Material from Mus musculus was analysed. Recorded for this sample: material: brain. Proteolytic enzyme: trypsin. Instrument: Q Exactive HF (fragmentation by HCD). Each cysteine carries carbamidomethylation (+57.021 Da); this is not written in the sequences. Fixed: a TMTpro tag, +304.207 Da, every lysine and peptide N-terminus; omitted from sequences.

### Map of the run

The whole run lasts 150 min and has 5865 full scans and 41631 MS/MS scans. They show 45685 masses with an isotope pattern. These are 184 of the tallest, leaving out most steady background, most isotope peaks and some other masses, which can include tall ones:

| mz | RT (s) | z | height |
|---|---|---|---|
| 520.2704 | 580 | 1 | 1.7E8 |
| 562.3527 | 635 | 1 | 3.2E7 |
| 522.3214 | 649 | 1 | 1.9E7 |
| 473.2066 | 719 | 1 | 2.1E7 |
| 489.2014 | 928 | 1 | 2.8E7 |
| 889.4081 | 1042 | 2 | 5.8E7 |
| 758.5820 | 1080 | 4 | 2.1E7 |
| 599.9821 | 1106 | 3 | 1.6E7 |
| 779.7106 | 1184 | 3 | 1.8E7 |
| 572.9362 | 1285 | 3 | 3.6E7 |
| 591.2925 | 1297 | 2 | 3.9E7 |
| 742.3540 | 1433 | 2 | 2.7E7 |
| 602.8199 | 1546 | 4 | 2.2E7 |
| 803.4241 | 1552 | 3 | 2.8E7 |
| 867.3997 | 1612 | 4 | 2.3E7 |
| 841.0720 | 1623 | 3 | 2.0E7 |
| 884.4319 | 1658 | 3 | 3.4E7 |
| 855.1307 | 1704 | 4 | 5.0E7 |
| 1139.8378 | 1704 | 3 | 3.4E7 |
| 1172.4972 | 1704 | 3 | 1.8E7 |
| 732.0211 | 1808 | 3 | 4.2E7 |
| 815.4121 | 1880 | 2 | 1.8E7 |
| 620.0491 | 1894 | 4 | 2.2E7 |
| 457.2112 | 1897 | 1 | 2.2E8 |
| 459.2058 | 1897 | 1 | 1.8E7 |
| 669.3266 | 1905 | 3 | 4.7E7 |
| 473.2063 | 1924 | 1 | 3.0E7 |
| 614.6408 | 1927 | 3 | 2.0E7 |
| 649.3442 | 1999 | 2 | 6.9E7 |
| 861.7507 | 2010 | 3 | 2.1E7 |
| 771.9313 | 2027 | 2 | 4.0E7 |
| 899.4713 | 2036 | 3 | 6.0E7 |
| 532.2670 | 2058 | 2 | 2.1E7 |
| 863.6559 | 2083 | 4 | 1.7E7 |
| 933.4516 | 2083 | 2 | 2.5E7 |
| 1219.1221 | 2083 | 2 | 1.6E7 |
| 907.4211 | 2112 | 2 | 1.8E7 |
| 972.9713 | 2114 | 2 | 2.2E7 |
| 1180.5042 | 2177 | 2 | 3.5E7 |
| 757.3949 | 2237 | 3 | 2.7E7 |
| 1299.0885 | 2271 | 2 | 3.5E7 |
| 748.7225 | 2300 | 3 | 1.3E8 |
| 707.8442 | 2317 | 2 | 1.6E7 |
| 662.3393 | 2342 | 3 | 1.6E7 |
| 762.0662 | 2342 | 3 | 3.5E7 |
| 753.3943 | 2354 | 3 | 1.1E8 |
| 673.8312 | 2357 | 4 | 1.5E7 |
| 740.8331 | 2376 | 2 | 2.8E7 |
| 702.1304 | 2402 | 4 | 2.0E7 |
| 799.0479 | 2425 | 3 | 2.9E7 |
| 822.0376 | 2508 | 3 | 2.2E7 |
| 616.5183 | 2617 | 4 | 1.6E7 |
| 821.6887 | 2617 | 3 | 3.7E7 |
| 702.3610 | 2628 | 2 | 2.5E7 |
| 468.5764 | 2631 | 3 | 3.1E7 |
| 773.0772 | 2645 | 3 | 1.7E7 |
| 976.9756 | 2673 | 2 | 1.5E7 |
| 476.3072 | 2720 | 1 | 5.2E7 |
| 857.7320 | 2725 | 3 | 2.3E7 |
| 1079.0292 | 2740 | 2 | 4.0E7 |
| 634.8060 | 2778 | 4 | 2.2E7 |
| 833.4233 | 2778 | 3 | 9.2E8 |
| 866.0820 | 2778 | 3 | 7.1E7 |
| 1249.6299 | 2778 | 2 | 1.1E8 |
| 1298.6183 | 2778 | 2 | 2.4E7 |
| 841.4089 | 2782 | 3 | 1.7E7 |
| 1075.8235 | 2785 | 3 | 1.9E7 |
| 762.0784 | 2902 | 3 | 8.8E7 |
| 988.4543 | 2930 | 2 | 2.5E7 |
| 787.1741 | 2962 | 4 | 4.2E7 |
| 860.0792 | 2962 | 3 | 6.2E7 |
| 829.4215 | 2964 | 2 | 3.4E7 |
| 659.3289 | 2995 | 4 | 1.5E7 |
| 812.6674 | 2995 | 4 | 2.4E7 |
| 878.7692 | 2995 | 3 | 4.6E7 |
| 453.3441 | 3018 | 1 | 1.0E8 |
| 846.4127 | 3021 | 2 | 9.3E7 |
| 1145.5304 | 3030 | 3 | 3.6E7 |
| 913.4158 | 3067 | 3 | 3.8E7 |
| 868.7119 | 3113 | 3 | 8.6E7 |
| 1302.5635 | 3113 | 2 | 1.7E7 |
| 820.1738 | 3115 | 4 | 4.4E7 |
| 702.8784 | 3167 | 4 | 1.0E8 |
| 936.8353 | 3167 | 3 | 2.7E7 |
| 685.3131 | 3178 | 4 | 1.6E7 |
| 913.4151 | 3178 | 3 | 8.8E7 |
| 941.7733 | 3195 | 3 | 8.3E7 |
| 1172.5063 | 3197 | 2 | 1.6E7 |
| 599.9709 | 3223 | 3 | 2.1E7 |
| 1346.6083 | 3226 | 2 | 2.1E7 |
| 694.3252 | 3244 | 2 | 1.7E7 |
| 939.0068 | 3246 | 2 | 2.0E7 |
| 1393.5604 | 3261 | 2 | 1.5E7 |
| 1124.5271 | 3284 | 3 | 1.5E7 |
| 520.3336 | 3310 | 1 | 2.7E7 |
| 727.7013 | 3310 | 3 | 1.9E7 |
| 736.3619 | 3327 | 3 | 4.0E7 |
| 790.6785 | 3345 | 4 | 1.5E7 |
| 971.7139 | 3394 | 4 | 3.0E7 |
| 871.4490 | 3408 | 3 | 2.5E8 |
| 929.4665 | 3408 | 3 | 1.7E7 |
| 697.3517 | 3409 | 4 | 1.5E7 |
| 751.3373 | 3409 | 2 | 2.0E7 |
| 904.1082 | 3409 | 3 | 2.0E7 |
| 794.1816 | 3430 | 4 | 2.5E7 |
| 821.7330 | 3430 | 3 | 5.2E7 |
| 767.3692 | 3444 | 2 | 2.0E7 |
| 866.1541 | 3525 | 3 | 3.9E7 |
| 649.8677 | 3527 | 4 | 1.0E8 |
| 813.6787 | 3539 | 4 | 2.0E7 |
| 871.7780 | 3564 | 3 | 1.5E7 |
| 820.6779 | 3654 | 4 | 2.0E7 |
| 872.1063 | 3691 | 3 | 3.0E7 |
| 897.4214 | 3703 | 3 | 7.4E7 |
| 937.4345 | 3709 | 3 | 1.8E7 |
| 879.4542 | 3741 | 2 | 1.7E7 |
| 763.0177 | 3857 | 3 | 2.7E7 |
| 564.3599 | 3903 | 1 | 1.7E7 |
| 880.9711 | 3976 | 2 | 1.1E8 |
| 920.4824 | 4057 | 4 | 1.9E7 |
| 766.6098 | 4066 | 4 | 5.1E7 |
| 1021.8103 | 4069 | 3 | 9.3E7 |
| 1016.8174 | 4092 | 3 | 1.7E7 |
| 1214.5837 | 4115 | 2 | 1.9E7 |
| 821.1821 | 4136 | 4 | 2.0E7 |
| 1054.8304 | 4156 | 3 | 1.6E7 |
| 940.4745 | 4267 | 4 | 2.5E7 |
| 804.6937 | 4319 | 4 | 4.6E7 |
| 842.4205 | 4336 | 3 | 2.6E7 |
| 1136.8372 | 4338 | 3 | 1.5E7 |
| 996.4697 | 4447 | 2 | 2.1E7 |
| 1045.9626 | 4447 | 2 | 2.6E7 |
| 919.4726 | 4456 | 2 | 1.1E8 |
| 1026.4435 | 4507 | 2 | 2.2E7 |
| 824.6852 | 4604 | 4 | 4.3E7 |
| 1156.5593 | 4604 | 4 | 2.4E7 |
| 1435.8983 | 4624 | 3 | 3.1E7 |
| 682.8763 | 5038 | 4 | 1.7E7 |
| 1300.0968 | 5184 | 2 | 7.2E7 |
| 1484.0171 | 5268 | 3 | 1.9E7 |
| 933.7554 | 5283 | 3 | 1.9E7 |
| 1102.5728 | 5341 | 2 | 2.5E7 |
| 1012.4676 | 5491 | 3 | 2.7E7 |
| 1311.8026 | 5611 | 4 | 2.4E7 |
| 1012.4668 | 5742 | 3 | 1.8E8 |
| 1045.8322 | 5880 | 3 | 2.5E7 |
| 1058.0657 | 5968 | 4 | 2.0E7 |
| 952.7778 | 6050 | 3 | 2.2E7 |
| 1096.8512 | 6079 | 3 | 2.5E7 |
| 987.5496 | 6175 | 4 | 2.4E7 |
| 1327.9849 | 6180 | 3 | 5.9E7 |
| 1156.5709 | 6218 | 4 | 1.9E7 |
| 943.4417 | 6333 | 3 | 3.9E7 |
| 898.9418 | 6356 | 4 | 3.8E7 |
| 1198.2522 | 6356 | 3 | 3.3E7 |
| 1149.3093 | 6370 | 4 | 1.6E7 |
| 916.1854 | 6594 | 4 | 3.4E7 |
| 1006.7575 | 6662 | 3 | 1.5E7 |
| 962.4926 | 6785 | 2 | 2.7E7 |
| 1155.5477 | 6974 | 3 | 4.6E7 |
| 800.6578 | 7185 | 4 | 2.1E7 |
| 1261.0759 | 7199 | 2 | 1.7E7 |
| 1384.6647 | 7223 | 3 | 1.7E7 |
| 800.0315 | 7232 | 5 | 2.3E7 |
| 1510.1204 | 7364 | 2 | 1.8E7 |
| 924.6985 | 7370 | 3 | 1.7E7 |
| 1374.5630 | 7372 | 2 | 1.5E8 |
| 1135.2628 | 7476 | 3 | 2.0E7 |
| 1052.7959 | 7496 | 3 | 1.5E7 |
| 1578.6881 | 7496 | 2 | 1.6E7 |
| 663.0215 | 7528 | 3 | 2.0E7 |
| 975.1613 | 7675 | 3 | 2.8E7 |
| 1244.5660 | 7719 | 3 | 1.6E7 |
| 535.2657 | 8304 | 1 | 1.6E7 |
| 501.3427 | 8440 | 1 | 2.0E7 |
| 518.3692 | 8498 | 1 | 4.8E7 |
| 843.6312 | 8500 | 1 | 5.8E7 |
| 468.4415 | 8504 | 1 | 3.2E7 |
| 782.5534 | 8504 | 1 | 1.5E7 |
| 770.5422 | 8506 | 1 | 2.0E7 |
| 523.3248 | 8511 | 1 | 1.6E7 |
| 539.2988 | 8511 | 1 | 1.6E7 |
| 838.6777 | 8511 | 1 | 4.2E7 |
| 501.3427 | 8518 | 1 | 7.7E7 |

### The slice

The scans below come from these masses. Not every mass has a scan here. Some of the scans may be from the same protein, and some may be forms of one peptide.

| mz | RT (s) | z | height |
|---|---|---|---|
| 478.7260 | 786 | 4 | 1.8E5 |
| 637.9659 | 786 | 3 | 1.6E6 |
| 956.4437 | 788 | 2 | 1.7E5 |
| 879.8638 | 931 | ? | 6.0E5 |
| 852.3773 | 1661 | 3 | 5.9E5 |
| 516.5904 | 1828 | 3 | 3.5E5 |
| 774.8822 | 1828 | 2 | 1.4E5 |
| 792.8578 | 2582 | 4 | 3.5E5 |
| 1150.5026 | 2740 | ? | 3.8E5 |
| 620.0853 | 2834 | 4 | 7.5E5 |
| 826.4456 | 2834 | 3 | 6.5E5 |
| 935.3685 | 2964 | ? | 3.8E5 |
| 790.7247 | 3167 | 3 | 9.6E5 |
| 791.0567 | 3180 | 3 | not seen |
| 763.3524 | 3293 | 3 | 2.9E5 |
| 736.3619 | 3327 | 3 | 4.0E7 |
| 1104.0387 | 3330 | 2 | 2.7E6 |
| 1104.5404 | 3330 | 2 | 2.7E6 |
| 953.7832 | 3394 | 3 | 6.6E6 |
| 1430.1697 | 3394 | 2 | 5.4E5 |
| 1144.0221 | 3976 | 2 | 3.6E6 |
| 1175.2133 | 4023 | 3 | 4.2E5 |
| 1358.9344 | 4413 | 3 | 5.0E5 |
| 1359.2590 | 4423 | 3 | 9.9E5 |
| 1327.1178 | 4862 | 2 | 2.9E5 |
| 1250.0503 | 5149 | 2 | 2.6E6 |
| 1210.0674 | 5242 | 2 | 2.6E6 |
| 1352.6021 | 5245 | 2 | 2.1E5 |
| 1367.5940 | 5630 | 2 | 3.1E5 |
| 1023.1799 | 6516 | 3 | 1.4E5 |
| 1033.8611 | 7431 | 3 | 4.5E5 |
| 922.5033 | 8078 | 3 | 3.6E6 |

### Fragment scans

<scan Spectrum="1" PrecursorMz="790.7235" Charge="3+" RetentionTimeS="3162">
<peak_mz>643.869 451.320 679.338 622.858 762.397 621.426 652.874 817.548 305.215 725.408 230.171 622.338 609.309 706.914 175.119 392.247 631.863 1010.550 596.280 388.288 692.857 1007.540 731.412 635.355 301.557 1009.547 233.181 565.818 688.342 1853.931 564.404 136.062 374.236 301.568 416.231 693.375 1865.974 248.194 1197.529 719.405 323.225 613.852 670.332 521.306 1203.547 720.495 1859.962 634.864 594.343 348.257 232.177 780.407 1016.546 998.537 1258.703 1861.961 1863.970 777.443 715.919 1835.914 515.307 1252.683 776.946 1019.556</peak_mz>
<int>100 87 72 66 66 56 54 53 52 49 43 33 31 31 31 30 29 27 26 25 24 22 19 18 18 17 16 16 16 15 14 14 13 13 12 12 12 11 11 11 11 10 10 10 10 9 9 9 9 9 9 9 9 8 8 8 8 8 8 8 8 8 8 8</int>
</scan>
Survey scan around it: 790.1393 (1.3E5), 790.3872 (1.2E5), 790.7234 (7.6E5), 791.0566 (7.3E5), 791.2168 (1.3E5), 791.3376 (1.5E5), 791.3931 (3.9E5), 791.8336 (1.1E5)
Fragment assignments: y1 (451.32) | y2 (564.40) | y3 (621.43) | y4 (720.50) | y5 (817.55) | b1 (392.25) | b3 (622.34) | b4 (693.38) | y11-H3PO4++ (706.91) | b5-H3PO4 (762.40) | b9-H3PO4++ (609.31) | a3 (594.34) | whole tag (305.22)
Top candidate: STEAS(+79.97)PSRDAS(+79.97)PVGLK
Conf.: 90%
Not ruled out: STEASPS(+79.97)RDAS(+79.97)PVGLK - 5%

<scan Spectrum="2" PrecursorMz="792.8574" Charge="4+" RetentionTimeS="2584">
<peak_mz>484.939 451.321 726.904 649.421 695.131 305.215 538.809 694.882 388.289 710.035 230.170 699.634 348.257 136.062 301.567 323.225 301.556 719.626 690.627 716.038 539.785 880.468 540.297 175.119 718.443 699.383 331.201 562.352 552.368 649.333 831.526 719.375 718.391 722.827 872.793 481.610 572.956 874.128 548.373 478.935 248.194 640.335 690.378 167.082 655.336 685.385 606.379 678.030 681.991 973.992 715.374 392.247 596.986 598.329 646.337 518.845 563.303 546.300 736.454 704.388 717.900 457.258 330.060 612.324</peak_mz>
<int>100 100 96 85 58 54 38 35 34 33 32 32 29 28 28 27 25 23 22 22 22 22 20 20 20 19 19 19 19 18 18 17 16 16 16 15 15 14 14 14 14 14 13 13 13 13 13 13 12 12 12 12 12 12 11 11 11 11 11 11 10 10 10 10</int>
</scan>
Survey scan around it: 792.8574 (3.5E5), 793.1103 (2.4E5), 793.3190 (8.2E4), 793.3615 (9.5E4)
Fragment assignments: y1 (451.32) | y2 (552.37) | y3 (649.42) | b3++ (331.20) | b10++ (685.39) | b10+++ (457.26) | y4-H3PO4 (718.44) | y5-H3PO4 (831.53) | b9-H2O++ (598.33) | b11-H3PO4++ (726.90) | whole tag (305.22)
Top candidate: RAEHGSGLTRT(+79.97)PS(+79.97)S(+79.97)EEIS(+79.97)PTK
Conf.: 45%
Not ruled out: RAEHGS(+79.97)GLTRTPS(+79.97)S(+79.97)EEIS(+79.97)PTK - 10%; RAEHGSGLT(+79.97)RTPS(+79.97)S(+79.97)EEIS(+79.97)PTK - 10%; RAEHGS(+79.97)GLTRT(+79.97)PSS(+79.97)EEIS(+79.97)PTK - 5%; something unlisted - 30%

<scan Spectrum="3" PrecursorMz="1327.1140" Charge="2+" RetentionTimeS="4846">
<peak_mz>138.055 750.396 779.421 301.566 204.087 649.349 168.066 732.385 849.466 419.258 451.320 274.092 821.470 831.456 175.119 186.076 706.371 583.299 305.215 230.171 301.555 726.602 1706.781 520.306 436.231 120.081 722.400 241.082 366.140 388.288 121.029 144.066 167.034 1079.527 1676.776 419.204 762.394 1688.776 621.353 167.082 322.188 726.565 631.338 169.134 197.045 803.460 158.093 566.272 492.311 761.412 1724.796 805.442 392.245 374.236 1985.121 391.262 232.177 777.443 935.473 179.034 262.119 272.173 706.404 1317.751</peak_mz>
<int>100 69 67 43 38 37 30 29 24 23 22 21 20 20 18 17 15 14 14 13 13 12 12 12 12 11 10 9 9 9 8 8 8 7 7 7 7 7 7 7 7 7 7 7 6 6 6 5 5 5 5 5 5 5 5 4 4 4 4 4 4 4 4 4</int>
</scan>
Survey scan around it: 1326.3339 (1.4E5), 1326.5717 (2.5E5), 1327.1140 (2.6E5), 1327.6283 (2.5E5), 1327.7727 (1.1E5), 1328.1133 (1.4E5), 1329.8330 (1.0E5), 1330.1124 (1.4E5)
Fragment assignments: y1 (175.12) | y2 (322.19) | y3 (436.23) | y4 (583.30) | y6 (779.42) | b1 (419.26) | b2 (520.31) | b3 (649.35) | b4 (750.40) | b5 (849.47) | y1-NH3 (158.09) | y3-NH3 (419.20) | y4-NH3 (566.27) | y6-NH3 (762.39) | y8-H3PO4 (935.47) | y10-H3PO4 (1079.53) | y16-H3PO4 (1706.78) | b3-H2O (631.34) | b4-H2O (732.39) | b5-H2O (831.46) | a1 (391.26) | a2 (492.31) | a3 (621.35) | a4 (722.40) | a5 (821.47) | int(FN) (262.12) | imm F (120.08) | whole tag (305.22)
Top candidate: NTETVPSQNNSGSSS(+79.97)PVFNFR
Conf.: 90%
Not ruled out: NTETVPSQNNSGSS(+79.97)SPVFNFR - 5%

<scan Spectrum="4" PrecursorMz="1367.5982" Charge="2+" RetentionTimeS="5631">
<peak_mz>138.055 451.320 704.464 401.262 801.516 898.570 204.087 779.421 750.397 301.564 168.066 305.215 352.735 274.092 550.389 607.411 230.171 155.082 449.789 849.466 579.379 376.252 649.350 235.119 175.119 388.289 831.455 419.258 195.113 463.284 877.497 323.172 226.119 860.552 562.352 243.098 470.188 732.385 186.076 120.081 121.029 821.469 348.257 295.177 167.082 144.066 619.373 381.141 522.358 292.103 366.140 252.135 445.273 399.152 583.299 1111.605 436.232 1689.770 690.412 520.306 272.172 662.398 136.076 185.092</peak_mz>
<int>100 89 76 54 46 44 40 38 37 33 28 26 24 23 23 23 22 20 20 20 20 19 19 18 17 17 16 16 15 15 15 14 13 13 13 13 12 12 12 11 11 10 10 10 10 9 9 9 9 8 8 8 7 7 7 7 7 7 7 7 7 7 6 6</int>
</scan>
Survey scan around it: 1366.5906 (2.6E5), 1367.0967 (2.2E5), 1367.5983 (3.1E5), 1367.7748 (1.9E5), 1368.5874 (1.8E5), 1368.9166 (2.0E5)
Fragment assignments: y1 (175.12) | y3 (436.23) | y4 (583.30) | y6 (779.42) | b1 (419.26) | b2 (520.31) | b3 (649.35) | b4 (750.40) | b5 (849.47) | b4-H2O (732.39) | b5-H2O (831.46) | a5 (821.47) | imm F (120.08) | whole tag (305.22)
Top candidate: NTETVPS(+79.97)QNNSGSSS(+79.97)PVFNFR isolated at M+1
Conf.: 45%
Not ruled out: NTETVPSQNNS(+79.97)GSSS(+79.97)PVFNFR isolated at M+1 - 15%; NTETVPSQNNSGS(+79.97)SS(+79.97)PVFNFR isolated at M+1 - 10%; NTETVPSQNNSGSS(+79.97)S(+79.97)PVFNFR isolated at M+1 - 10%; something unlisted - 20%

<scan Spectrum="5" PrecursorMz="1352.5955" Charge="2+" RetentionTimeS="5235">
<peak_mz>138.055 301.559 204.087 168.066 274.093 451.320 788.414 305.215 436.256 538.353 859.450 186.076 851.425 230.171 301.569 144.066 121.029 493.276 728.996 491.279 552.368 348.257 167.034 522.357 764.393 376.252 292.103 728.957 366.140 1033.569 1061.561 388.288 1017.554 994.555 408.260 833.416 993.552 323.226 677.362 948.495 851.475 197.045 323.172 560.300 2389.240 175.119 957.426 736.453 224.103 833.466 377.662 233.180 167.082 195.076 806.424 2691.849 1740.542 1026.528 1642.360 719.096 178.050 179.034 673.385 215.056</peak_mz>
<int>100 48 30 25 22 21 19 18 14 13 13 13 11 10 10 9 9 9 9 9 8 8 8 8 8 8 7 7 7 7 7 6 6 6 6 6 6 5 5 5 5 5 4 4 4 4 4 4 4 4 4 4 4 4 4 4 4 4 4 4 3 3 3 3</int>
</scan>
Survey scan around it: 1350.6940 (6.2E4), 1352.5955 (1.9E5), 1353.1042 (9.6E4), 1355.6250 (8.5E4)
Fragment assignments: -
Top candidate: unassigned

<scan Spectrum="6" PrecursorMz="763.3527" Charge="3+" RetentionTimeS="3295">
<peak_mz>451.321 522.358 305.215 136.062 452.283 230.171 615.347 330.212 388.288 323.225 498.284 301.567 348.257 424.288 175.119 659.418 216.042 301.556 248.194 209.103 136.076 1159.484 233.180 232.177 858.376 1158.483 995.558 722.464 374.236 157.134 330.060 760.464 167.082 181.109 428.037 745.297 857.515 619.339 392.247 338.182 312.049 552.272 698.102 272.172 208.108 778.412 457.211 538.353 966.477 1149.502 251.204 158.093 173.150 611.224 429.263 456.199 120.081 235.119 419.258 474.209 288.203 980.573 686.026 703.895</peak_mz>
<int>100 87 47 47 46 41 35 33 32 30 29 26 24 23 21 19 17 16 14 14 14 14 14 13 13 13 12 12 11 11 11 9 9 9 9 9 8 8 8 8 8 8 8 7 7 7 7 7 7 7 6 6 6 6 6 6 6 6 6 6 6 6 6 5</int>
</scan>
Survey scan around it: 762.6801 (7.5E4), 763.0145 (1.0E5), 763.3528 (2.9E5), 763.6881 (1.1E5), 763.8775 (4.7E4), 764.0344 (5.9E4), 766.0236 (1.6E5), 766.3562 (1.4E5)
Fragment assignments: y1 (451.32) | y2 (522.36) | y3 (659.42) | y3++ (330.21) | y4 (760.46) | y5 (857.52) | y5++ (429.26) | b1 (452.28) | b2 (615.35) | b3 (858.38) | b7-H2O (1158.48) | a1 (424.29) | imm F (120.08) | imm Y (136.08) | imm Y(ph) (216.04) | whole tag (305.22) | b7-H2O 13C (1159.48)
Top candidate: FYY(+79.97)SSGSSS(+79.97)PTHAK isolated at M+1
Conf.: 15%
Not ruled out: FYYS(+79.97)SGS(+79.97)SSPTHAK isolated at M+1 - 10%; FYYS(+79.97)S(+79.97)GSSSPTHAK isolated at M+1 - 10%; FYY(+79.97)SSGS(+79.97)SSPTHAK isolated at M+1 - 10%; something unlisted - 55%

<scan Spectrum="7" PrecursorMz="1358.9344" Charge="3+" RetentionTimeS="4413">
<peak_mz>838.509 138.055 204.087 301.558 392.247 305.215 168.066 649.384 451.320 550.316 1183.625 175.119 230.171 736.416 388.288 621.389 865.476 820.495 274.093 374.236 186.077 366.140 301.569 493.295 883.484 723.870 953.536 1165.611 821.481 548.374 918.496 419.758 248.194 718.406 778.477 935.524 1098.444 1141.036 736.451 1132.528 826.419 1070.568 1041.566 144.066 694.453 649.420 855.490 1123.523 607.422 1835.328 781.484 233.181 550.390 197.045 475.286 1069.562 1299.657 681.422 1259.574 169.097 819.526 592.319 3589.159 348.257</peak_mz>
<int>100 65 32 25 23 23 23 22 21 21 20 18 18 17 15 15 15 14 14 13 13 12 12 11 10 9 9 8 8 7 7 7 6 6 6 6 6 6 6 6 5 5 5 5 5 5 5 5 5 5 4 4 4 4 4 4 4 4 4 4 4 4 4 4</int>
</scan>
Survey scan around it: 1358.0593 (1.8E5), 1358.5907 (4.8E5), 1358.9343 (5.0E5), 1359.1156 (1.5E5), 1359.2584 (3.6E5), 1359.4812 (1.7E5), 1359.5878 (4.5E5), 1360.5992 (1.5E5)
Fragment assignments: y1 (175.12) | y2 (607.42) | y3 (694.45) | y4 (781.48) | y5 (838.51) | y5++ (419.76) | y6 (953.54) | y8 (1183.63) | y8++ (592.32) | b1 (392.25) | b2 (493.30) | b3 (550.32) | b4 (649.38) | b5 (736.42) | b6 (883.48) | b7 (1069.56) | y5-H2O (820.50) | y5-NH3 (821.48) | y6-H2O (935.52) | y8-H2O (1165.61) | y12-H3PO4++ (826.42) | y17-H3PO4++ (1141.04) | b2-H2O (475.29) | b5-H2O (718.41) | b6-H2O (865.48) | a4 (621.39) | a6 (855.49) | a7 (1041.57) | whole tag (305.22) | b7 13C (1070.57)
Top candidate: STGVSFWT(+79.97)QDSDENEQERQS(+79.97)DTEDGSSKR isolated at M+1
Conf.: 50%
Not ruled out: STGVSFWTQDS(+79.97)DENEQERQS(+79.97)DTEDGSSKR isolated at M+1 - 35%; something unlisted - 15%

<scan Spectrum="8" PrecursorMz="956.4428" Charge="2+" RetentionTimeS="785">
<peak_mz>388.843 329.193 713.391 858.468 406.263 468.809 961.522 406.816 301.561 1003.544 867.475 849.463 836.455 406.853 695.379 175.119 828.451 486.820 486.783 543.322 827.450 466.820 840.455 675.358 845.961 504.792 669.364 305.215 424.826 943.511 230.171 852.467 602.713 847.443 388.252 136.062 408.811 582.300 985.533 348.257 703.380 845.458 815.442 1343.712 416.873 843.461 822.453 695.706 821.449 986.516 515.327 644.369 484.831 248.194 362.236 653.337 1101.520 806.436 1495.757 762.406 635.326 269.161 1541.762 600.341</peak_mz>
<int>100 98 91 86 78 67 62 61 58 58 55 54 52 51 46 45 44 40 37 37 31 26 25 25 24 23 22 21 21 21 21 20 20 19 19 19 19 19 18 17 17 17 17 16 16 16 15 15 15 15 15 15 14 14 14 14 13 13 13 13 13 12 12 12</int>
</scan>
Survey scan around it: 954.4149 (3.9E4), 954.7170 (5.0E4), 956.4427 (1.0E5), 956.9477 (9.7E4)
Fragment assignments: y1 (175.12) | y3 (329.19) | y10 (1101.52) | b1 (406.26) | b2 (543.32) | b3 (644.37) | y6-H3PO4 (582.30) | y7-H3PO4 (653.34) | y10-H3PO4 (1003.54) | b4-H3PO4 (713.39) | a2 (515.33) | whole tag (305.22)
Top candidate: THTS(+79.97)PPRAPSS(+79.97)PGR
Conf.: 90%
Not ruled out: THTS(+79.97)PPRAPS(+79.97)SPGR - 10%

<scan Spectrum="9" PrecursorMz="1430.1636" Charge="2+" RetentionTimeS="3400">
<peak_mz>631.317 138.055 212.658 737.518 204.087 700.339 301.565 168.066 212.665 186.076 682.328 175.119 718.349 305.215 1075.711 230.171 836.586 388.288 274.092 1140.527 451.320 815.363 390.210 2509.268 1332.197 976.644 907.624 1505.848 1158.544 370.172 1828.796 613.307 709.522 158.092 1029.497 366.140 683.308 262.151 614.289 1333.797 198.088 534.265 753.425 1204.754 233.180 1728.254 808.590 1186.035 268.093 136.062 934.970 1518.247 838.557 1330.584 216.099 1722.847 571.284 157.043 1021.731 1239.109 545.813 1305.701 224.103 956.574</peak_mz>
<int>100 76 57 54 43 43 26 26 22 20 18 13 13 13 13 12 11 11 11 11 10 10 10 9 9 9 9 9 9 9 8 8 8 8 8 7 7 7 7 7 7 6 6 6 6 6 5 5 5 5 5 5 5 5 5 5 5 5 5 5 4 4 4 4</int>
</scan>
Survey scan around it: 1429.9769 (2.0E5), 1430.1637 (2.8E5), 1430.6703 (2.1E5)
Fragment assignments: y1 (175.12) | y2 (262.15) | y3 (390.21) | y5 (534.27) | y6 (631.32) | b1 (737.52) | b2 (836.59) | b3 (907.62) | y1-NH3 (158.09) | y6-H2O (613.31) | y6-NH3 (614.29) | y7-H3PO4 (700.34) | y8-H3PO4 (815.36) | y10-H3PO4 (1029.50) | y11-H3PO4 (1158.54) | y13-H3PO4 (1330.58) | b4-H3PO4 (976.64) | b5-H3PO4 (1075.71) | b6-H3PO4 (1204.75) | b7-H3PO4 (1333.80) | b9-H3PO4 (1505.85) | a1 (709.52) | a2 (808.59) | int(SQ-H2O) (198.09) | int(SQ) (216.10) | int(PGSQ) (370.17) | whole tag (305.22)
Top candidate: KVAS(+79.97)VEEGDETLDS(+79.97)PGSQSR
Conf.: 85%
Not ruled out: something unlisted - 15%

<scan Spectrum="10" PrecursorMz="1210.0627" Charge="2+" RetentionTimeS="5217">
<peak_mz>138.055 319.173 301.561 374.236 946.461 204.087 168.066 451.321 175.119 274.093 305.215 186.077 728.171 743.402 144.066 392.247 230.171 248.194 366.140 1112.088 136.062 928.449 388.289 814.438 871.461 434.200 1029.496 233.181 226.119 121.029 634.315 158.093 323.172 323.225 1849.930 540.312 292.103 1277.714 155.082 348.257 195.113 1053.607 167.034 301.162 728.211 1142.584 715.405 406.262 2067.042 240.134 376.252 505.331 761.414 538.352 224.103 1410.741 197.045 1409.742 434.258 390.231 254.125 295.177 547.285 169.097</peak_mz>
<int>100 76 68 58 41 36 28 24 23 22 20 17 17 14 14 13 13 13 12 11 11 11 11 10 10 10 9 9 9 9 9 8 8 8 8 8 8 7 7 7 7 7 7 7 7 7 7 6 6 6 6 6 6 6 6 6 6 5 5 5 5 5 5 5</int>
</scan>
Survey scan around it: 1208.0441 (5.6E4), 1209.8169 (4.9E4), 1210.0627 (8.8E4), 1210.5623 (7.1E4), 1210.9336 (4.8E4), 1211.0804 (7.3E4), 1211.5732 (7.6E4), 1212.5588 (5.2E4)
Fragment assignments: y1 (175.12) | y3 (319.17) | y4 (434.20) | y5 (547.29) | y6 (634.32) | y9 (946.46) | y1-NH3 (158.09) | y3-H2O (301.16) | y9-H2O (928.45) | y10-H3PO4 (1029.50) | y11-H3PO4 (1142.58) | y14-H3PO4 (1409.74) | y20-H3PO4 (1849.93) | b6-H3PO4 (743.40) | b7-H3PO4 (814.44) | b8-H3PO4 (871.46) | int(AGP) (226.12) | whole tag (305.22) | y14-H3PO4 13C (1410.74)
Top candidate: S(+79.97)PSGGAAGPLLT(+79.97)PSQSLDGSR
Conf.: 75%
Not ruled out: SPS(+79.97)GGAAGPLLT(+79.97)PSQSLDGSR - 20%

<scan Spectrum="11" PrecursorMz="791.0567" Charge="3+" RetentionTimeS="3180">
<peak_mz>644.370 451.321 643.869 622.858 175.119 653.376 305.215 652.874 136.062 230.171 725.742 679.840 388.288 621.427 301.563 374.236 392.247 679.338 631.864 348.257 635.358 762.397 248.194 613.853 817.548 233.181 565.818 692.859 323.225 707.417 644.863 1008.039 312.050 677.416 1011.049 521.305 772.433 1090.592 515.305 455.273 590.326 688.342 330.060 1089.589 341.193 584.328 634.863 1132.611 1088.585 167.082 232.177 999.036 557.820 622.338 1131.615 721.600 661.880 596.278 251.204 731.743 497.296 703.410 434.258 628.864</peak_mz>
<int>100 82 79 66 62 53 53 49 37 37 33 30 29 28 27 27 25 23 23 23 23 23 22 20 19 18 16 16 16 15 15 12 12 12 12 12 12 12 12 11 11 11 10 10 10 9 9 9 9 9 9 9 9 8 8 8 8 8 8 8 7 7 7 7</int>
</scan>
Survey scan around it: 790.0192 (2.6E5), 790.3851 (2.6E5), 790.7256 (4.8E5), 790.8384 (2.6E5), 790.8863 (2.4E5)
Fragment assignments: y1 (451.32) | y3 (621.43) | y5 (817.55) | b1 (392.25) | b3 (622.34) | b5-H3PO4 (762.40) | whole tag (305.22)
Top candidate: STEAS(+79.97)PSRDAS(+79.97)PVGLK isolated at M+1
Conf.: 40%
Not ruled out: STEAS(+79.97)PS(+79.97)RDASPVGLK isolated at M+1 - 10%; something unlisted - 50%

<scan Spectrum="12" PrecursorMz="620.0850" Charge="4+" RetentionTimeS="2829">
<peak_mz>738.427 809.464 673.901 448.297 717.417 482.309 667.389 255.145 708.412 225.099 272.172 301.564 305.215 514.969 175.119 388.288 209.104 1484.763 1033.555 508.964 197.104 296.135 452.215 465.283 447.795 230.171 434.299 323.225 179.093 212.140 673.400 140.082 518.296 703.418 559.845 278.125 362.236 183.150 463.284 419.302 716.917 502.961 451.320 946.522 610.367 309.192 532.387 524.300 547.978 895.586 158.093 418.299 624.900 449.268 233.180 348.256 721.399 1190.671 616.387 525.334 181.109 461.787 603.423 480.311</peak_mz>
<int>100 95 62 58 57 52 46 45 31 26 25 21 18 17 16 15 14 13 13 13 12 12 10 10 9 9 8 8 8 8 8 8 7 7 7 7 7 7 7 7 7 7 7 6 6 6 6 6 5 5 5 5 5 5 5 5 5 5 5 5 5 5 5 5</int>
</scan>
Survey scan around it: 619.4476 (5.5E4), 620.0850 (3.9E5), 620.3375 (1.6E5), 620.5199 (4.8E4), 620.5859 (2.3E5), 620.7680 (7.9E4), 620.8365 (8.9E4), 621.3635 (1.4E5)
Fragment assignments: y1 (175.12) | y2 (272.17) | y4 (482.31) | y5 (610.37) | y6 (667.39) | y7 (738.43) | y8 (809.46) | y9 (946.52) | y10 (1033.56) | b1 (362.24) | b2 (463.28) | b3 (895.59) | b3++ (448.30) | b5++ (525.33) | y1-NH3 (158.09) | y2-NH3 (255.15) | y4-NH3 (465.28) | y7-NH3 (721.40) | y15-H3PO4 (1484.76) | b6-H3PO4++ (559.85) | b7-H3PO4++ (616.39) | b8-H3PO4++ (673.90) | b9-H3PO4++ (717.42) | int(HA-CO) (181.11) | int(SH-CO) (197.10) | int(HA) (209.10) | int(SH) (225.10) | int(SHA-H2O) (278.13) | int(SHA) (296.14) | whole tag (305.22)
Top candidate: GTKPGS(+79.97)LDSHAAGQPLPR
Conf.: 99%
Not ruled out: -

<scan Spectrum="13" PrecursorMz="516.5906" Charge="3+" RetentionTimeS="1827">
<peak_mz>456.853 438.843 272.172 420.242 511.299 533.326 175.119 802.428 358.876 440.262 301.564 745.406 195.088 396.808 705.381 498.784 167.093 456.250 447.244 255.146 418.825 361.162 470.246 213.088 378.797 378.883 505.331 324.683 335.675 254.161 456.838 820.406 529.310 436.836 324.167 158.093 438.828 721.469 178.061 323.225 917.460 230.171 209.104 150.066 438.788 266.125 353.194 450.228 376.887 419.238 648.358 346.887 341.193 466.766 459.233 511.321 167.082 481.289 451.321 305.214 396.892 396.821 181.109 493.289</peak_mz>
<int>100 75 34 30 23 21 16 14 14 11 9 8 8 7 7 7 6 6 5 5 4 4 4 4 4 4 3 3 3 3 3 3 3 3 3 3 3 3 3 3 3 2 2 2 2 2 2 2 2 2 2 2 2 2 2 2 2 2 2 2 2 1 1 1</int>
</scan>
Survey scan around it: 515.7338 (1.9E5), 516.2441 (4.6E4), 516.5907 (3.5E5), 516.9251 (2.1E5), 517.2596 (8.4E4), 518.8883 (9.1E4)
Fragment assignments: y1 (175.12) | y2 (272.17) | b1 (420.24) | b2 (533.33) | b4 (745.41) | b5 (802.43) | b6++ (470.25) | y1-NH3 (158.09) | y2-H2O (254.16) | y2-NH3 (255.15) | y3-H3PO4 (341.19) | y4-H3PO4 (440.26) | y5-H3PO4 (511.30) | y6-H3PO4 (648.36) | y6-H3PO4++ (324.68) | y7-H3PO4 (705.38) | y7-H3PO4++ (353.19) | y8-H3PO4 (820.41) | y9-H3PO4 (917.46) | y9-H3PO4++ (459.23) | a2 (505.33) | int(GHA) (266.13) | whole tag (305.21)
Top candidate: DLPDGHAVS(+79.97)PR
Conf.: 99%
Not ruled out: -

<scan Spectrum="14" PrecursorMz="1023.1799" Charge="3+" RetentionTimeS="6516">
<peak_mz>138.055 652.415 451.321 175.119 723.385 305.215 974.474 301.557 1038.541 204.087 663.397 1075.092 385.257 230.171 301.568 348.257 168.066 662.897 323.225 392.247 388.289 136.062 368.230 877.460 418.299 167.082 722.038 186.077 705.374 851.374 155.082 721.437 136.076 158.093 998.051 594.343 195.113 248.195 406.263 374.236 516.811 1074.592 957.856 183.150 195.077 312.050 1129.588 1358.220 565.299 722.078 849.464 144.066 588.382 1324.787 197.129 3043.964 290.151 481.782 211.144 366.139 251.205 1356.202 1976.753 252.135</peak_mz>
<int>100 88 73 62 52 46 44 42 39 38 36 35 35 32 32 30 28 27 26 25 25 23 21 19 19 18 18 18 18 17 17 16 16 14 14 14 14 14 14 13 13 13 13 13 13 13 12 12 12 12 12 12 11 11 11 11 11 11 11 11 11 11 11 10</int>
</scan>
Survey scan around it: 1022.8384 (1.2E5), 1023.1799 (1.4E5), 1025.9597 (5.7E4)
Fragment assignments: y1 (175.12) | y3 (385.26) | y6 (652.42) | y10 (1129.59) | y10++ (565.30) | b1 (392.25) | b3 (594.34) | b4 (723.39) | b6 (877.46) | y1-NH3 (158.09) | y3-NH3 (368.23) | y7-H3PO4 (721.44) | y13-H3PO4 (1324.79) | y13-H3PO4++ (662.90) | b4-H2O (705.37) | a6 (849.46) | int(PGP) (252.14) | imm Y (136.08) | whole tag (305.22) | y13-H3PO4++ 13C (663.40)
Top candidate: STTEPGPPGYSVS(+79.97)PPVPGRS(+79.97)PGLPIR isolated at M+1
Conf.: 65%
Not ruled out: STTEPGPPGYS(+79.97)VSPPVPGRS(+79.97)PGLPIR isolated at M+1 - 15%; STTEPGPPGY(+79.97)SVSPPVPGRS(+79.97)PGLPIR isolated at M+1 - 10%

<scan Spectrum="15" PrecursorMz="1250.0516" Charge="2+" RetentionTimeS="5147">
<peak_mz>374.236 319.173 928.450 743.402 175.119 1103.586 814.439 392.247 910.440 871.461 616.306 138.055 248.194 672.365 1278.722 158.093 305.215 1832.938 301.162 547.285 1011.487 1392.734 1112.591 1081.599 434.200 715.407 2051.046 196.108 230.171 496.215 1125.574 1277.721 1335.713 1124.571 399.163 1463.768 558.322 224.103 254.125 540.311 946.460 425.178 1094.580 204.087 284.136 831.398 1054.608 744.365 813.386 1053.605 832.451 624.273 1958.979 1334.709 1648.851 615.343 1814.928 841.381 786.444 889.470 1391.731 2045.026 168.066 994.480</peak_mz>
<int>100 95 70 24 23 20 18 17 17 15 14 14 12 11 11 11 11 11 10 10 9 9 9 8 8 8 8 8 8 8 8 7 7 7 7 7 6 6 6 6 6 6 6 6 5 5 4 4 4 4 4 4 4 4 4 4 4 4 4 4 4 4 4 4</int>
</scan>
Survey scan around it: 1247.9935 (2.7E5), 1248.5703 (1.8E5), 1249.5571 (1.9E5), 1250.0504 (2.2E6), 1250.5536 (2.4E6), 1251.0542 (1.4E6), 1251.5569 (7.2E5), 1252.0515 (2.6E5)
Fragment assignments: y1 (175.12) | y3 (319.17) | y4 (434.20) | y5 (547.29) | b1 (392.25) | b6 (841.38) | y1-NH3 (158.09) | y3-H2O (301.16) | y6-H3PO4 (616.31) | y7-H3PO4 (744.37) | y8-H3PO4 (831.40) | y9-H3PO4 (928.45) | b3-H3PO4 (558.32) | b4-H3PO4 (615.34) | b5-H3PO4 (672.37) | b6-H3PO4 (743.40) | b7-H3PO4 (814.44) | b8-H3PO4 (871.46) | b10-H3PO4 (1081.60) | a6 (813.39) | whole tag (305.22)
Top candidate: SPS(+79.97)GGAAGPLLT(+79.97)PSQS(+79.97)LDGSR
Conf.: 75%
Not ruled out: S(+79.97)PSGGAAGPLLT(+79.97)PSQS(+79.97)LDGSR - 20%

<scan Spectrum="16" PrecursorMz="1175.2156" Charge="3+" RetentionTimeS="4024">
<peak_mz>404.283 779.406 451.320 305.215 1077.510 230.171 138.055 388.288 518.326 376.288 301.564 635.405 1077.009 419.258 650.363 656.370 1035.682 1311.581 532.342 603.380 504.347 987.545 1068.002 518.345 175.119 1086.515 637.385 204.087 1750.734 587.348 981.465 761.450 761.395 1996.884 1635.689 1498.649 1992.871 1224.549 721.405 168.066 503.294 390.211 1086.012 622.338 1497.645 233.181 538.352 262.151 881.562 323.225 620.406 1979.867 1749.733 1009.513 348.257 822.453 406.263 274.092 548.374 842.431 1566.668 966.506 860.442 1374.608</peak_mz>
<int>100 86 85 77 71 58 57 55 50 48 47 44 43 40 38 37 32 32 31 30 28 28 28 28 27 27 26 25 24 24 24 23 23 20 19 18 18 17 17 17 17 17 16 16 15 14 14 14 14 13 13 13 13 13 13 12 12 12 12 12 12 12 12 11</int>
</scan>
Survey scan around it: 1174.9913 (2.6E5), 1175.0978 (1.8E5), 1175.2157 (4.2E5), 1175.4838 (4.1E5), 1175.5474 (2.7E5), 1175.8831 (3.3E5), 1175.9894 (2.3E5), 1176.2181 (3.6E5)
Fragment assignments: y1 (451.32) | y3 (637.39) | y6 (1009.51) | y10 (1497.65) | b1 (419.26) | b2 (532.34) | b3 (603.38) | b4 (1035.68) | b4++ (518.35) | y11-H3PO4 (1566.67) | a2 (504.35) | whole tag (305.22) | y10 13C (1498.65)
Top candidate: NLAKPGVTS(+79.97)TSDS(+79.97)EDEDDQEGEK
Conf.: 20%
Not ruled out: NLAKPGVT(+79.97)STSDS(+79.97)EDEDDQEGEK - 20%; NLAKPGVTSTS(+79.97)DS(+79.97)EDEDDQEGEK - 15%; NLAKPGVTST(+79.97)SDS(+79.97)EDEDDQEGEK - 10%; something unlisted - 35%

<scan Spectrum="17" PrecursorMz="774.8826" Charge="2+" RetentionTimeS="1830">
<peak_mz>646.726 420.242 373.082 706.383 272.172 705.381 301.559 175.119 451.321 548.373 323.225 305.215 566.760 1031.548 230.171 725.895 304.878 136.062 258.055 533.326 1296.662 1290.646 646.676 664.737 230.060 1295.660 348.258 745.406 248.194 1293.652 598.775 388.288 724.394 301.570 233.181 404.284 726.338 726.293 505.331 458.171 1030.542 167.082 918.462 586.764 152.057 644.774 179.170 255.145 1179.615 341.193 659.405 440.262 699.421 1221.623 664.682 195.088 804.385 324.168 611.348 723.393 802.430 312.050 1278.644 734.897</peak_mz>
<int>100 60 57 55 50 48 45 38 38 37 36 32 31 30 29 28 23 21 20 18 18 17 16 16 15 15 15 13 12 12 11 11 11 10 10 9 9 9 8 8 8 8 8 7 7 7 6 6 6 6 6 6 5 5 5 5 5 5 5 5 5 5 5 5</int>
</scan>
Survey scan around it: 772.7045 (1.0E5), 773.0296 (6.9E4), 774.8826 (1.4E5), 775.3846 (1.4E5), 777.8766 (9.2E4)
Fragment assignments: y1 (175.12) | y2 (272.17) | b1 (420.24) | b2 (533.33) | b4 (745.41) | b5 (802.43) | y2-NH3 (255.15) | y3-H3PO4 (341.19) | y4-H3PO4 (440.26) | y7-H3PO4 (705.38) | y10-H3PO4 (1030.54) | a2 (505.33) | whole tag (305.22) | y7-H3PO4 13C (706.38) | y10-H3PO4 13C (1031.55)
Top candidate: DLPDGHAVS(+79.97)PR isolated at M+1
Conf.: 99%
Not ruled out: -

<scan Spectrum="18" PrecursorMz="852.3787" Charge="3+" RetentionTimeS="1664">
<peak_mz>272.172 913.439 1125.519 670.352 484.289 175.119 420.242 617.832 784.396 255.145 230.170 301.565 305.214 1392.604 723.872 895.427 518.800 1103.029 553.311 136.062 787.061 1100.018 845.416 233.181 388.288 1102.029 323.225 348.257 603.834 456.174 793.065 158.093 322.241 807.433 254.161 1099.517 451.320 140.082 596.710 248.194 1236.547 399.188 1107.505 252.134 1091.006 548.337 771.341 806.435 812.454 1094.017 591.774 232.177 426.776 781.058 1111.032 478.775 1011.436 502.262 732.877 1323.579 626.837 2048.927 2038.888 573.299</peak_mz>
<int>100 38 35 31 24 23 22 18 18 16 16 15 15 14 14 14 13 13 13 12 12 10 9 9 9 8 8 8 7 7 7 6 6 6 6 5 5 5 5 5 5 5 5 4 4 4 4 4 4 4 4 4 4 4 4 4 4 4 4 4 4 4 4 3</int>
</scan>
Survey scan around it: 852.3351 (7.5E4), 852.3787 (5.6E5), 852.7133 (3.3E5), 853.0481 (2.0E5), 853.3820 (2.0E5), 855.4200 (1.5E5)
Fragment assignments: y1 (175.12) | y2 (272.17) | y4 (502.26) | y5 (573.30) | y6 (670.35) | y7 (784.40) | y8 (913.44) | y10 (1125.52) | b1 (420.24) | b2++ (426.78) | b3++ (484.29) | y1-NH3 (158.09) | y2-H2O (254.16) | y2-NH3 (255.15) | y8-H2O (895.43) | y9-NH3 (1011.44) | y10-H2O (1107.51) | y11-H2O (1236.55) | y12-H3PO4 (1323.58) | b4-H3PO4++ (518.80) | int(PATE) (399.19) | int(PDEN) (456.17) | int(KD) (548.34) | whole tag (305.21)
Top candidate: DKDS(+79.97)S(+79.97)EPDENPATEPR
Conf.: 99%
Not ruled out: -

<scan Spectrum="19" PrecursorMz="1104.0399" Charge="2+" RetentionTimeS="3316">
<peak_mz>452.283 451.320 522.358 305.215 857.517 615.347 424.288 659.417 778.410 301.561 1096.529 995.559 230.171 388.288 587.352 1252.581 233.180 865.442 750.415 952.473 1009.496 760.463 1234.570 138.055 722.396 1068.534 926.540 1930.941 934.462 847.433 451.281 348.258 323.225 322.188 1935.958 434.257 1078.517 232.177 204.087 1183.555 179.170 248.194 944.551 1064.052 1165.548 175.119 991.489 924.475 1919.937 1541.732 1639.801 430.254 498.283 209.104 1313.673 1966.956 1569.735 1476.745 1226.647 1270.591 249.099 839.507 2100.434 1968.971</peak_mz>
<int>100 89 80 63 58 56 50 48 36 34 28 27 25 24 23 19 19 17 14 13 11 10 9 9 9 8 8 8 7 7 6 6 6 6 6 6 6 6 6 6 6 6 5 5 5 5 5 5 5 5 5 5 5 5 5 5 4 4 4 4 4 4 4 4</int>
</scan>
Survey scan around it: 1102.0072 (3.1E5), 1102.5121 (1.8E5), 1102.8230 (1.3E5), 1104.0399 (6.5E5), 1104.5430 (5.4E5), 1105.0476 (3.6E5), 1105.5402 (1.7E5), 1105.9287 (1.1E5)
Fragment assignments: y1 (451.32) | y2 (522.36) | y3 (659.42) | y4 (760.46) | y5 (857.52) | b1 (452.28) | b2 (615.35) | b3 (778.41) | b4 (865.44) | b5 (952.47) | b6 (1009.50) | b7 (1096.53) | b8 (1183.56) | y5-H2O (839.51) | y6-H3PO4 (926.54) | b4-H2O (847.43) | b5-H2O (934.46) | b6-H2O (991.49) | b7-H2O (1078.52) | b8-H2O (1165.55) | b9-H3PO4 (1252.58) | a1 (424.29) | a2 (587.35) | a3 (750.42) | a5 (924.48) | a7 (1068.53) | int(HA) (209.10) | whole tag (305.22)
Top candidate: FYYSSGSSS(+79.97)PTHAK
Conf.: 90%
Not ruled out: FYYSSGSS(+79.97)SPTHAK - 10%

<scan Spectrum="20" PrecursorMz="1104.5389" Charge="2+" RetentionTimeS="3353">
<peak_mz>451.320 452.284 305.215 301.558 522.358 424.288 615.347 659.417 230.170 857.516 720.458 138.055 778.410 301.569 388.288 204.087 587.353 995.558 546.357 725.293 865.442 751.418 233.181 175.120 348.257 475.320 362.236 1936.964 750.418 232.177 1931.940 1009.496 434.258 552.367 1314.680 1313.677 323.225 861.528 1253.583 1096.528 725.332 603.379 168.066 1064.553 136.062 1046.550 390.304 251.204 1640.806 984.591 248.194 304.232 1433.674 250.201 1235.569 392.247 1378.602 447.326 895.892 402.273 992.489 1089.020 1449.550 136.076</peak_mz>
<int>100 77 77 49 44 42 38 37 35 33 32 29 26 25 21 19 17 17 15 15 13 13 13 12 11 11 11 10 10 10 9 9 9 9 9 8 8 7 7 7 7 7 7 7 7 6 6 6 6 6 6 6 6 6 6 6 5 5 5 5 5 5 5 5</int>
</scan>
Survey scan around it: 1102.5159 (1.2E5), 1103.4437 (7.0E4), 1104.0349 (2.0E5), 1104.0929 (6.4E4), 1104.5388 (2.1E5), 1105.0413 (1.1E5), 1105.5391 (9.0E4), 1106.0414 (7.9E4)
Fragment assignments: y1 (451.32) | y2 (522.36) | y3 (659.42) | y5 (857.52) | b1 (452.28) | b2 (615.35) | b3 (778.41) | b4 (865.44) | b6 (1009.50) | b7 (1096.53) | a1 (424.29) | a2 (587.35) | a3 (750.42) | imm Y (136.08) | whole tag (305.22) | a3 13C (751.42)
Top candidate: FYYSSGSSS(+79.97)PTHAK isolated at M+1
Conf.: 70%
Not ruled out: FYYSSGSS(+79.97)SPTHAK isolated at M+1 - 25%

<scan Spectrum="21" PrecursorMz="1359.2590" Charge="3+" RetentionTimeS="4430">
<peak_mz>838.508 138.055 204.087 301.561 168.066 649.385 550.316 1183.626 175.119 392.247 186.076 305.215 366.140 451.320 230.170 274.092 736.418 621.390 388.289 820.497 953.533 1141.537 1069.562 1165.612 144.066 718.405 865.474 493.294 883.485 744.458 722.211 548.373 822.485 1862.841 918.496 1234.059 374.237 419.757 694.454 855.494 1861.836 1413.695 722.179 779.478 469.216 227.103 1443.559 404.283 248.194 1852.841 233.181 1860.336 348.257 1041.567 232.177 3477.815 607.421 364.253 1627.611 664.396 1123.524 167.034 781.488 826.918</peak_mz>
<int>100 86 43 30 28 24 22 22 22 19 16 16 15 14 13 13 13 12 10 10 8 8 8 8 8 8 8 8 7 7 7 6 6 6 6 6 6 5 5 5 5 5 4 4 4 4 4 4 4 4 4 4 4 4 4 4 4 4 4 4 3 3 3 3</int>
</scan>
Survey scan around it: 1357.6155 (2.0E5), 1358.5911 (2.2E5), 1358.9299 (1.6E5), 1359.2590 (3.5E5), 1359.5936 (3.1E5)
Fragment assignments: y1 (175.12) | y2 (607.42) | y3 (694.45) | y4 (781.49) | y5 (838.51) | y5++ (419.76) | y6 (953.53) | y8 (1183.63) | b1 (392.25) | b2 (493.29) | b3 (550.32) | b4 (649.39) | b5 (736.42) | b6 (883.49) | b7 (1069.56) | b10 (1413.70) | y5-H2O (820.50) | y8-H2O (1165.61) | y13-NH3 (1861.84) | b5-H2O (718.41) | b6-H2O (865.47) | a1 (364.25) | a4 (621.39) | a6 (855.49) | a7 (1041.57) | int(GSSK) (664.40) | whole tag (305.22) | y13-NH3 13C (1862.84)
Top candidate: STGVSFWTQDS(+79.97)DENEQERQS(+79.97)DTEDGSSKR isolated at M+2
Conf.: 45%
Not ruled out: STGVSFWTQDS(+79.97)DENEQERQ(+0.98)S(+79.97)DTEDGSSKR isolated at M+1 - 20%; STGVSFWTQDS(+79.97)DEN(+0.98)EQERQS(+79.97)DTEDGSSKR isolated at M+1 - 15%; STGVSFWTQDS(+79.97)DENEQ(+0.98)ERQS(+79.97)DTEDGSSKR isolated at M+1 - 5%; something unlisted - 15%

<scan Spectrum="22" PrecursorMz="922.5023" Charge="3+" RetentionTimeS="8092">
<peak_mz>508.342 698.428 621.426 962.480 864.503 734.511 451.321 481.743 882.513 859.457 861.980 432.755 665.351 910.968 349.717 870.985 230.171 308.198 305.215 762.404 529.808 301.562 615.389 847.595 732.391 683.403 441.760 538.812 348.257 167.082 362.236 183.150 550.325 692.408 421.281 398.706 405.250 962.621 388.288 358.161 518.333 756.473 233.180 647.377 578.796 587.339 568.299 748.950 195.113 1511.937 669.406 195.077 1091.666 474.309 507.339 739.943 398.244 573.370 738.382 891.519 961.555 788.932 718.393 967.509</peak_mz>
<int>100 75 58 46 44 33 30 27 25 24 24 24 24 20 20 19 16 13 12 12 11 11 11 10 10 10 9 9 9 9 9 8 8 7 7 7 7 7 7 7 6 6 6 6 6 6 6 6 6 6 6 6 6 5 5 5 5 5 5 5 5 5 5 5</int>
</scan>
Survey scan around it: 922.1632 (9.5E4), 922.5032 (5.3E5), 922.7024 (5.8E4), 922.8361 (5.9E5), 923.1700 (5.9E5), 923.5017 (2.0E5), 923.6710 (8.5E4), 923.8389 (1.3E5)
Fragment assignments: y1 (451.32) | y2 (508.34) | y3 (621.43) | y4 (734.51) | y5 (847.60) | y6 (962.62) | y7 (1091.67) | y11 (1511.94) | y11++ (756.47) | b1 (362.24) | b3 (615.39) | b3++ (308.20) | b4++ (398.71) | b4-H3PO4 (698.43) | b4-H3PO4++ (349.72) | b5-H3PO4++ (398.24) | b6-H3PO4 (962.48) | b6-H3PO4++ (481.74) | b8-H3PO4++ (578.80) | b11-H3PO4++ (732.39) | b12-H3PO4++ (788.93) | b14-H3PO4++ (910.97) | b15-H3PO4++ (967.51) | int(PP) (195.11) | int(LED) (358.16) | int(PPPI) (405.25) | int(PPIL) (421.28) | int(PPPIL) (518.33) | int(PPILE) (550.33) | int(PILED) (568.30) | int(PPPILE) (647.38) | int(PPILED) (665.35) | whole tag (305.22)
Top candidate: GPRT(+79.97)PS(+79.97)PPPPILEDIILGK
Conf.: 99%
Not ruled out: -

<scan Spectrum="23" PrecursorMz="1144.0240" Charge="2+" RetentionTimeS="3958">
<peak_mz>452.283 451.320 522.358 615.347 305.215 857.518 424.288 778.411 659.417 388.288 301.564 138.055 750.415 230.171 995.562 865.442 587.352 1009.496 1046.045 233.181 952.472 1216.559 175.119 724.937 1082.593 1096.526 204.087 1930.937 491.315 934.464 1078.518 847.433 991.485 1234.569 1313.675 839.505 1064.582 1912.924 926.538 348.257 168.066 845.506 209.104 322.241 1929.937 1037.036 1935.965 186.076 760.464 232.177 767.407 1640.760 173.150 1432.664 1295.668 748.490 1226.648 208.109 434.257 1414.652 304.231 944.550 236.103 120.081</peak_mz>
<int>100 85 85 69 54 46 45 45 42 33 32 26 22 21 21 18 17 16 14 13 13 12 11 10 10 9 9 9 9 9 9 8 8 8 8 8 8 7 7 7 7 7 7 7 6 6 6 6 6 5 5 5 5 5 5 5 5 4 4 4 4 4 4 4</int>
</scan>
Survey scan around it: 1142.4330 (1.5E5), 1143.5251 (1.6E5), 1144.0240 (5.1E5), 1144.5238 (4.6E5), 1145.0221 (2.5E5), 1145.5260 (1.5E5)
Relative to scan 19, the neutral mass is about 79.97 Da heavier. Shared peaks include scan 19's b5, b6, b7, y1, y2, y3, y4 and y5.
Fragment assignments: y1 (451.32) | y2 (522.36) | y3 (659.42) | y4 (760.46) | y5 (857.52) | b1 (452.28) | b2 (615.35) | b3 (778.41) | b4 (865.44) | b5 (952.47) | b6 (1009.50) | b7 (1096.53) | y5-H2O (839.51) | y6-H3PO4 (926.54) | b4-H2O (847.43) | b5-H2O (934.46) | b6-H2O (991.49) | b7-H2O (1078.52) | a1 (424.29) | a2 (587.35) | a3 (750.42) | int(HA) (209.10) | imm F (120.08) | whole tag (305.22)
Top candidate: FYYSSGSS(+79.97)S(+79.97)PTHAK
Conf.: 80%
Not ruled out: FYYSSGS(+79.97)SS(+79.97)PTHAK - 10%; FYYSSGS(+79.97)S(+79.97)SPTHAK - 10%

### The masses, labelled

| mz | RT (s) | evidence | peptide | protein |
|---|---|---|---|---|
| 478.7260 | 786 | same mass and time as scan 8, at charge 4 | THTS(+79.97)PPRAPSS(+79.97)PGR (site uncertain) | Hepacam |
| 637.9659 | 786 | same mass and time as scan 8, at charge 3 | THTS(+79.97)PPRAPSS(+79.97)PGR (site uncertain) | Hepacam |
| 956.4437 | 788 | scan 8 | THTS(+79.97)PPRAPSS(+79.97)PGR (site uncertain) | Hepacam |
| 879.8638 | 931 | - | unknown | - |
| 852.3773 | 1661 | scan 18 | DKDS(+79.97)S(+79.97)EPDENPATEPR | Hepacam |
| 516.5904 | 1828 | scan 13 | DLPDGHAVS(+79.97)PR | Camsap3 |
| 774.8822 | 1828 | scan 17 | DLPDGHAVS(+79.97)PR isolated at M+1 | Camsap3 |
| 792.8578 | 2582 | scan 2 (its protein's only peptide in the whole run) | RAEHGSGLTRT(+79.97)PS(+79.97)S(+79.97)EEIS(+79.97)PTK (only a guess) | Ralbp1, if the peptide is right (rests on one peptide) |
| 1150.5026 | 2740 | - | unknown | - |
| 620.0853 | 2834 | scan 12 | GTKPGS(+79.97)LDSHAAGQPLPR | Plch2 |
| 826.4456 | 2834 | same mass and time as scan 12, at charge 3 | GTKPGS(+79.97)LDSHAAGQPLPR | Plch2 |
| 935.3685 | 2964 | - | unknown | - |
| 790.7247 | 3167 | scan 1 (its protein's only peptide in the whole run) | STEAS(+79.97)PSRDAS(+79.97)PVGLK (site uncertain) | Cacng4 (rests on one peptide) |
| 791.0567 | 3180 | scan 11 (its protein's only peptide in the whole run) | STEAS(+79.97)PSRDAS(+79.97)PVGLK isolated at M+1 (only a guess) | Cacng4, if the peptide is right (rests on one peptide) |
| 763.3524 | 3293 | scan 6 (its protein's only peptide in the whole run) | FYY(+79.97)SSGSSS(+79.97)PTHAK isolated at M+1 (only a guess) | Cldn11, if the peptide is right (rests on one peptide) |
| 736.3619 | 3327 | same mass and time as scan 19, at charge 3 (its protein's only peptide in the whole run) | FYYSSGSSS(+79.97)PTHAK (site uncertain) | Cldn11 (rests on one peptide) |
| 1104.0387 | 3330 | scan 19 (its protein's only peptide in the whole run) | FYYSSGSSS(+79.97)PTHAK (site uncertain) | Cldn11 (rests on one peptide) |
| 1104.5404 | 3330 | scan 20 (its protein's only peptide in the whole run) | FYYSSGSSS(+79.97)PTHAK isolated at M+1 (site uncertain) | Cldn11 (rests on one peptide) |
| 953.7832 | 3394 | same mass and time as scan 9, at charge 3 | KVAS(+79.97)VEEGDETLDS(+79.97)PGSQSR | Plch2 |
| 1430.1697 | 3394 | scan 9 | KVAS(+79.97)VEEGDETLDS(+79.97)PGSQSR | Plch2 |
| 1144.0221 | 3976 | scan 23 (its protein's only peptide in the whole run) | FYYSSGSS(+79.97)S(+79.97)PTHAK (site uncertain) | Cldn11 (rests on one peptide) |
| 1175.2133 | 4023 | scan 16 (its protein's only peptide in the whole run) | NLAKPGVTS(+79.97)TSDS(+79.97)EDEDDQEGEK (only a guess) | Psip1, if the peptide is right (rests on one peptide) |
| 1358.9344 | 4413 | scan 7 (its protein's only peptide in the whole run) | STGVSFWT(+79.97)QDSDENEQERQS(+79.97)DTEDGSSKR isolated at M+1 (site uncertain) | Ppp1r12a (rests on one peptide) |
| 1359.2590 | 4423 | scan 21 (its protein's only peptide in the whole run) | STGVSFWTQDS(+79.97)DENEQERQS(+79.97)DTEDGSSKR isolated at M+2 (uncertain) | Ppp1r12a (rests on one peptide) |
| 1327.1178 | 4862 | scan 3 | NTETVPSQNNSGSSS(+79.97)PVFNFR (site uncertain) | Camsap3 |
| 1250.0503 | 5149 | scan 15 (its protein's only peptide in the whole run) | SPS(+79.97)GGAAGPLLT(+79.97)PSQS(+79.97)LDGSR (site uncertain) | Kctd12 (rests on one peptide) |
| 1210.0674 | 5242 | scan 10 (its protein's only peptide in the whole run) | S(+79.97)PSGGAAGPLLT(+79.97)PSQSLDGSR (site uncertain) | Kctd12 (rests on one peptide) |
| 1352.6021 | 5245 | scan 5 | unknown | - |
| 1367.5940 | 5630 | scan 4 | NTETVPS(+79.97)QNNSGSSS(+79.97)PVFNFR isolated at M+1 (only a guess) | Camsap3, if the peptide is right |
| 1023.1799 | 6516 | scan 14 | STTEPGPPGYSVS(+79.97)PPVPGRS(+79.97)PGLPIR isolated at M+1 (site uncertain) | Hepacam |
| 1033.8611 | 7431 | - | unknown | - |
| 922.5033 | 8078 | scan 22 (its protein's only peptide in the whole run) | GPRT(+79.97)PS(+79.97)PPPPILEDIILGK | Zc3h13 (rests on one peptide) |

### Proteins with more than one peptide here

- Scans 3, 13 and 17: 2 peptides of Calmodulin-regulated spectrin-associated protein 3 (Camsap3, Q80VC9). These scans cover residues 326-357 of its 1252 residues. Scan 4 may belong here too.
- Scans 8, 14 and 18: 3 peptides of Hepatic and glial cell adhesion molecule (Hepacam, Q640R3). These scans cover residues 317-358 and 376-389 of its 418 residues.
- Scans 9 and 12: 2 peptides of 1-phosphatidylinositol 4,5-bisphosphate phosphodiesterase eta-2 (Plch2, A2AP18). These scans cover residues 673-692 and 982-999 of its 1501 residues.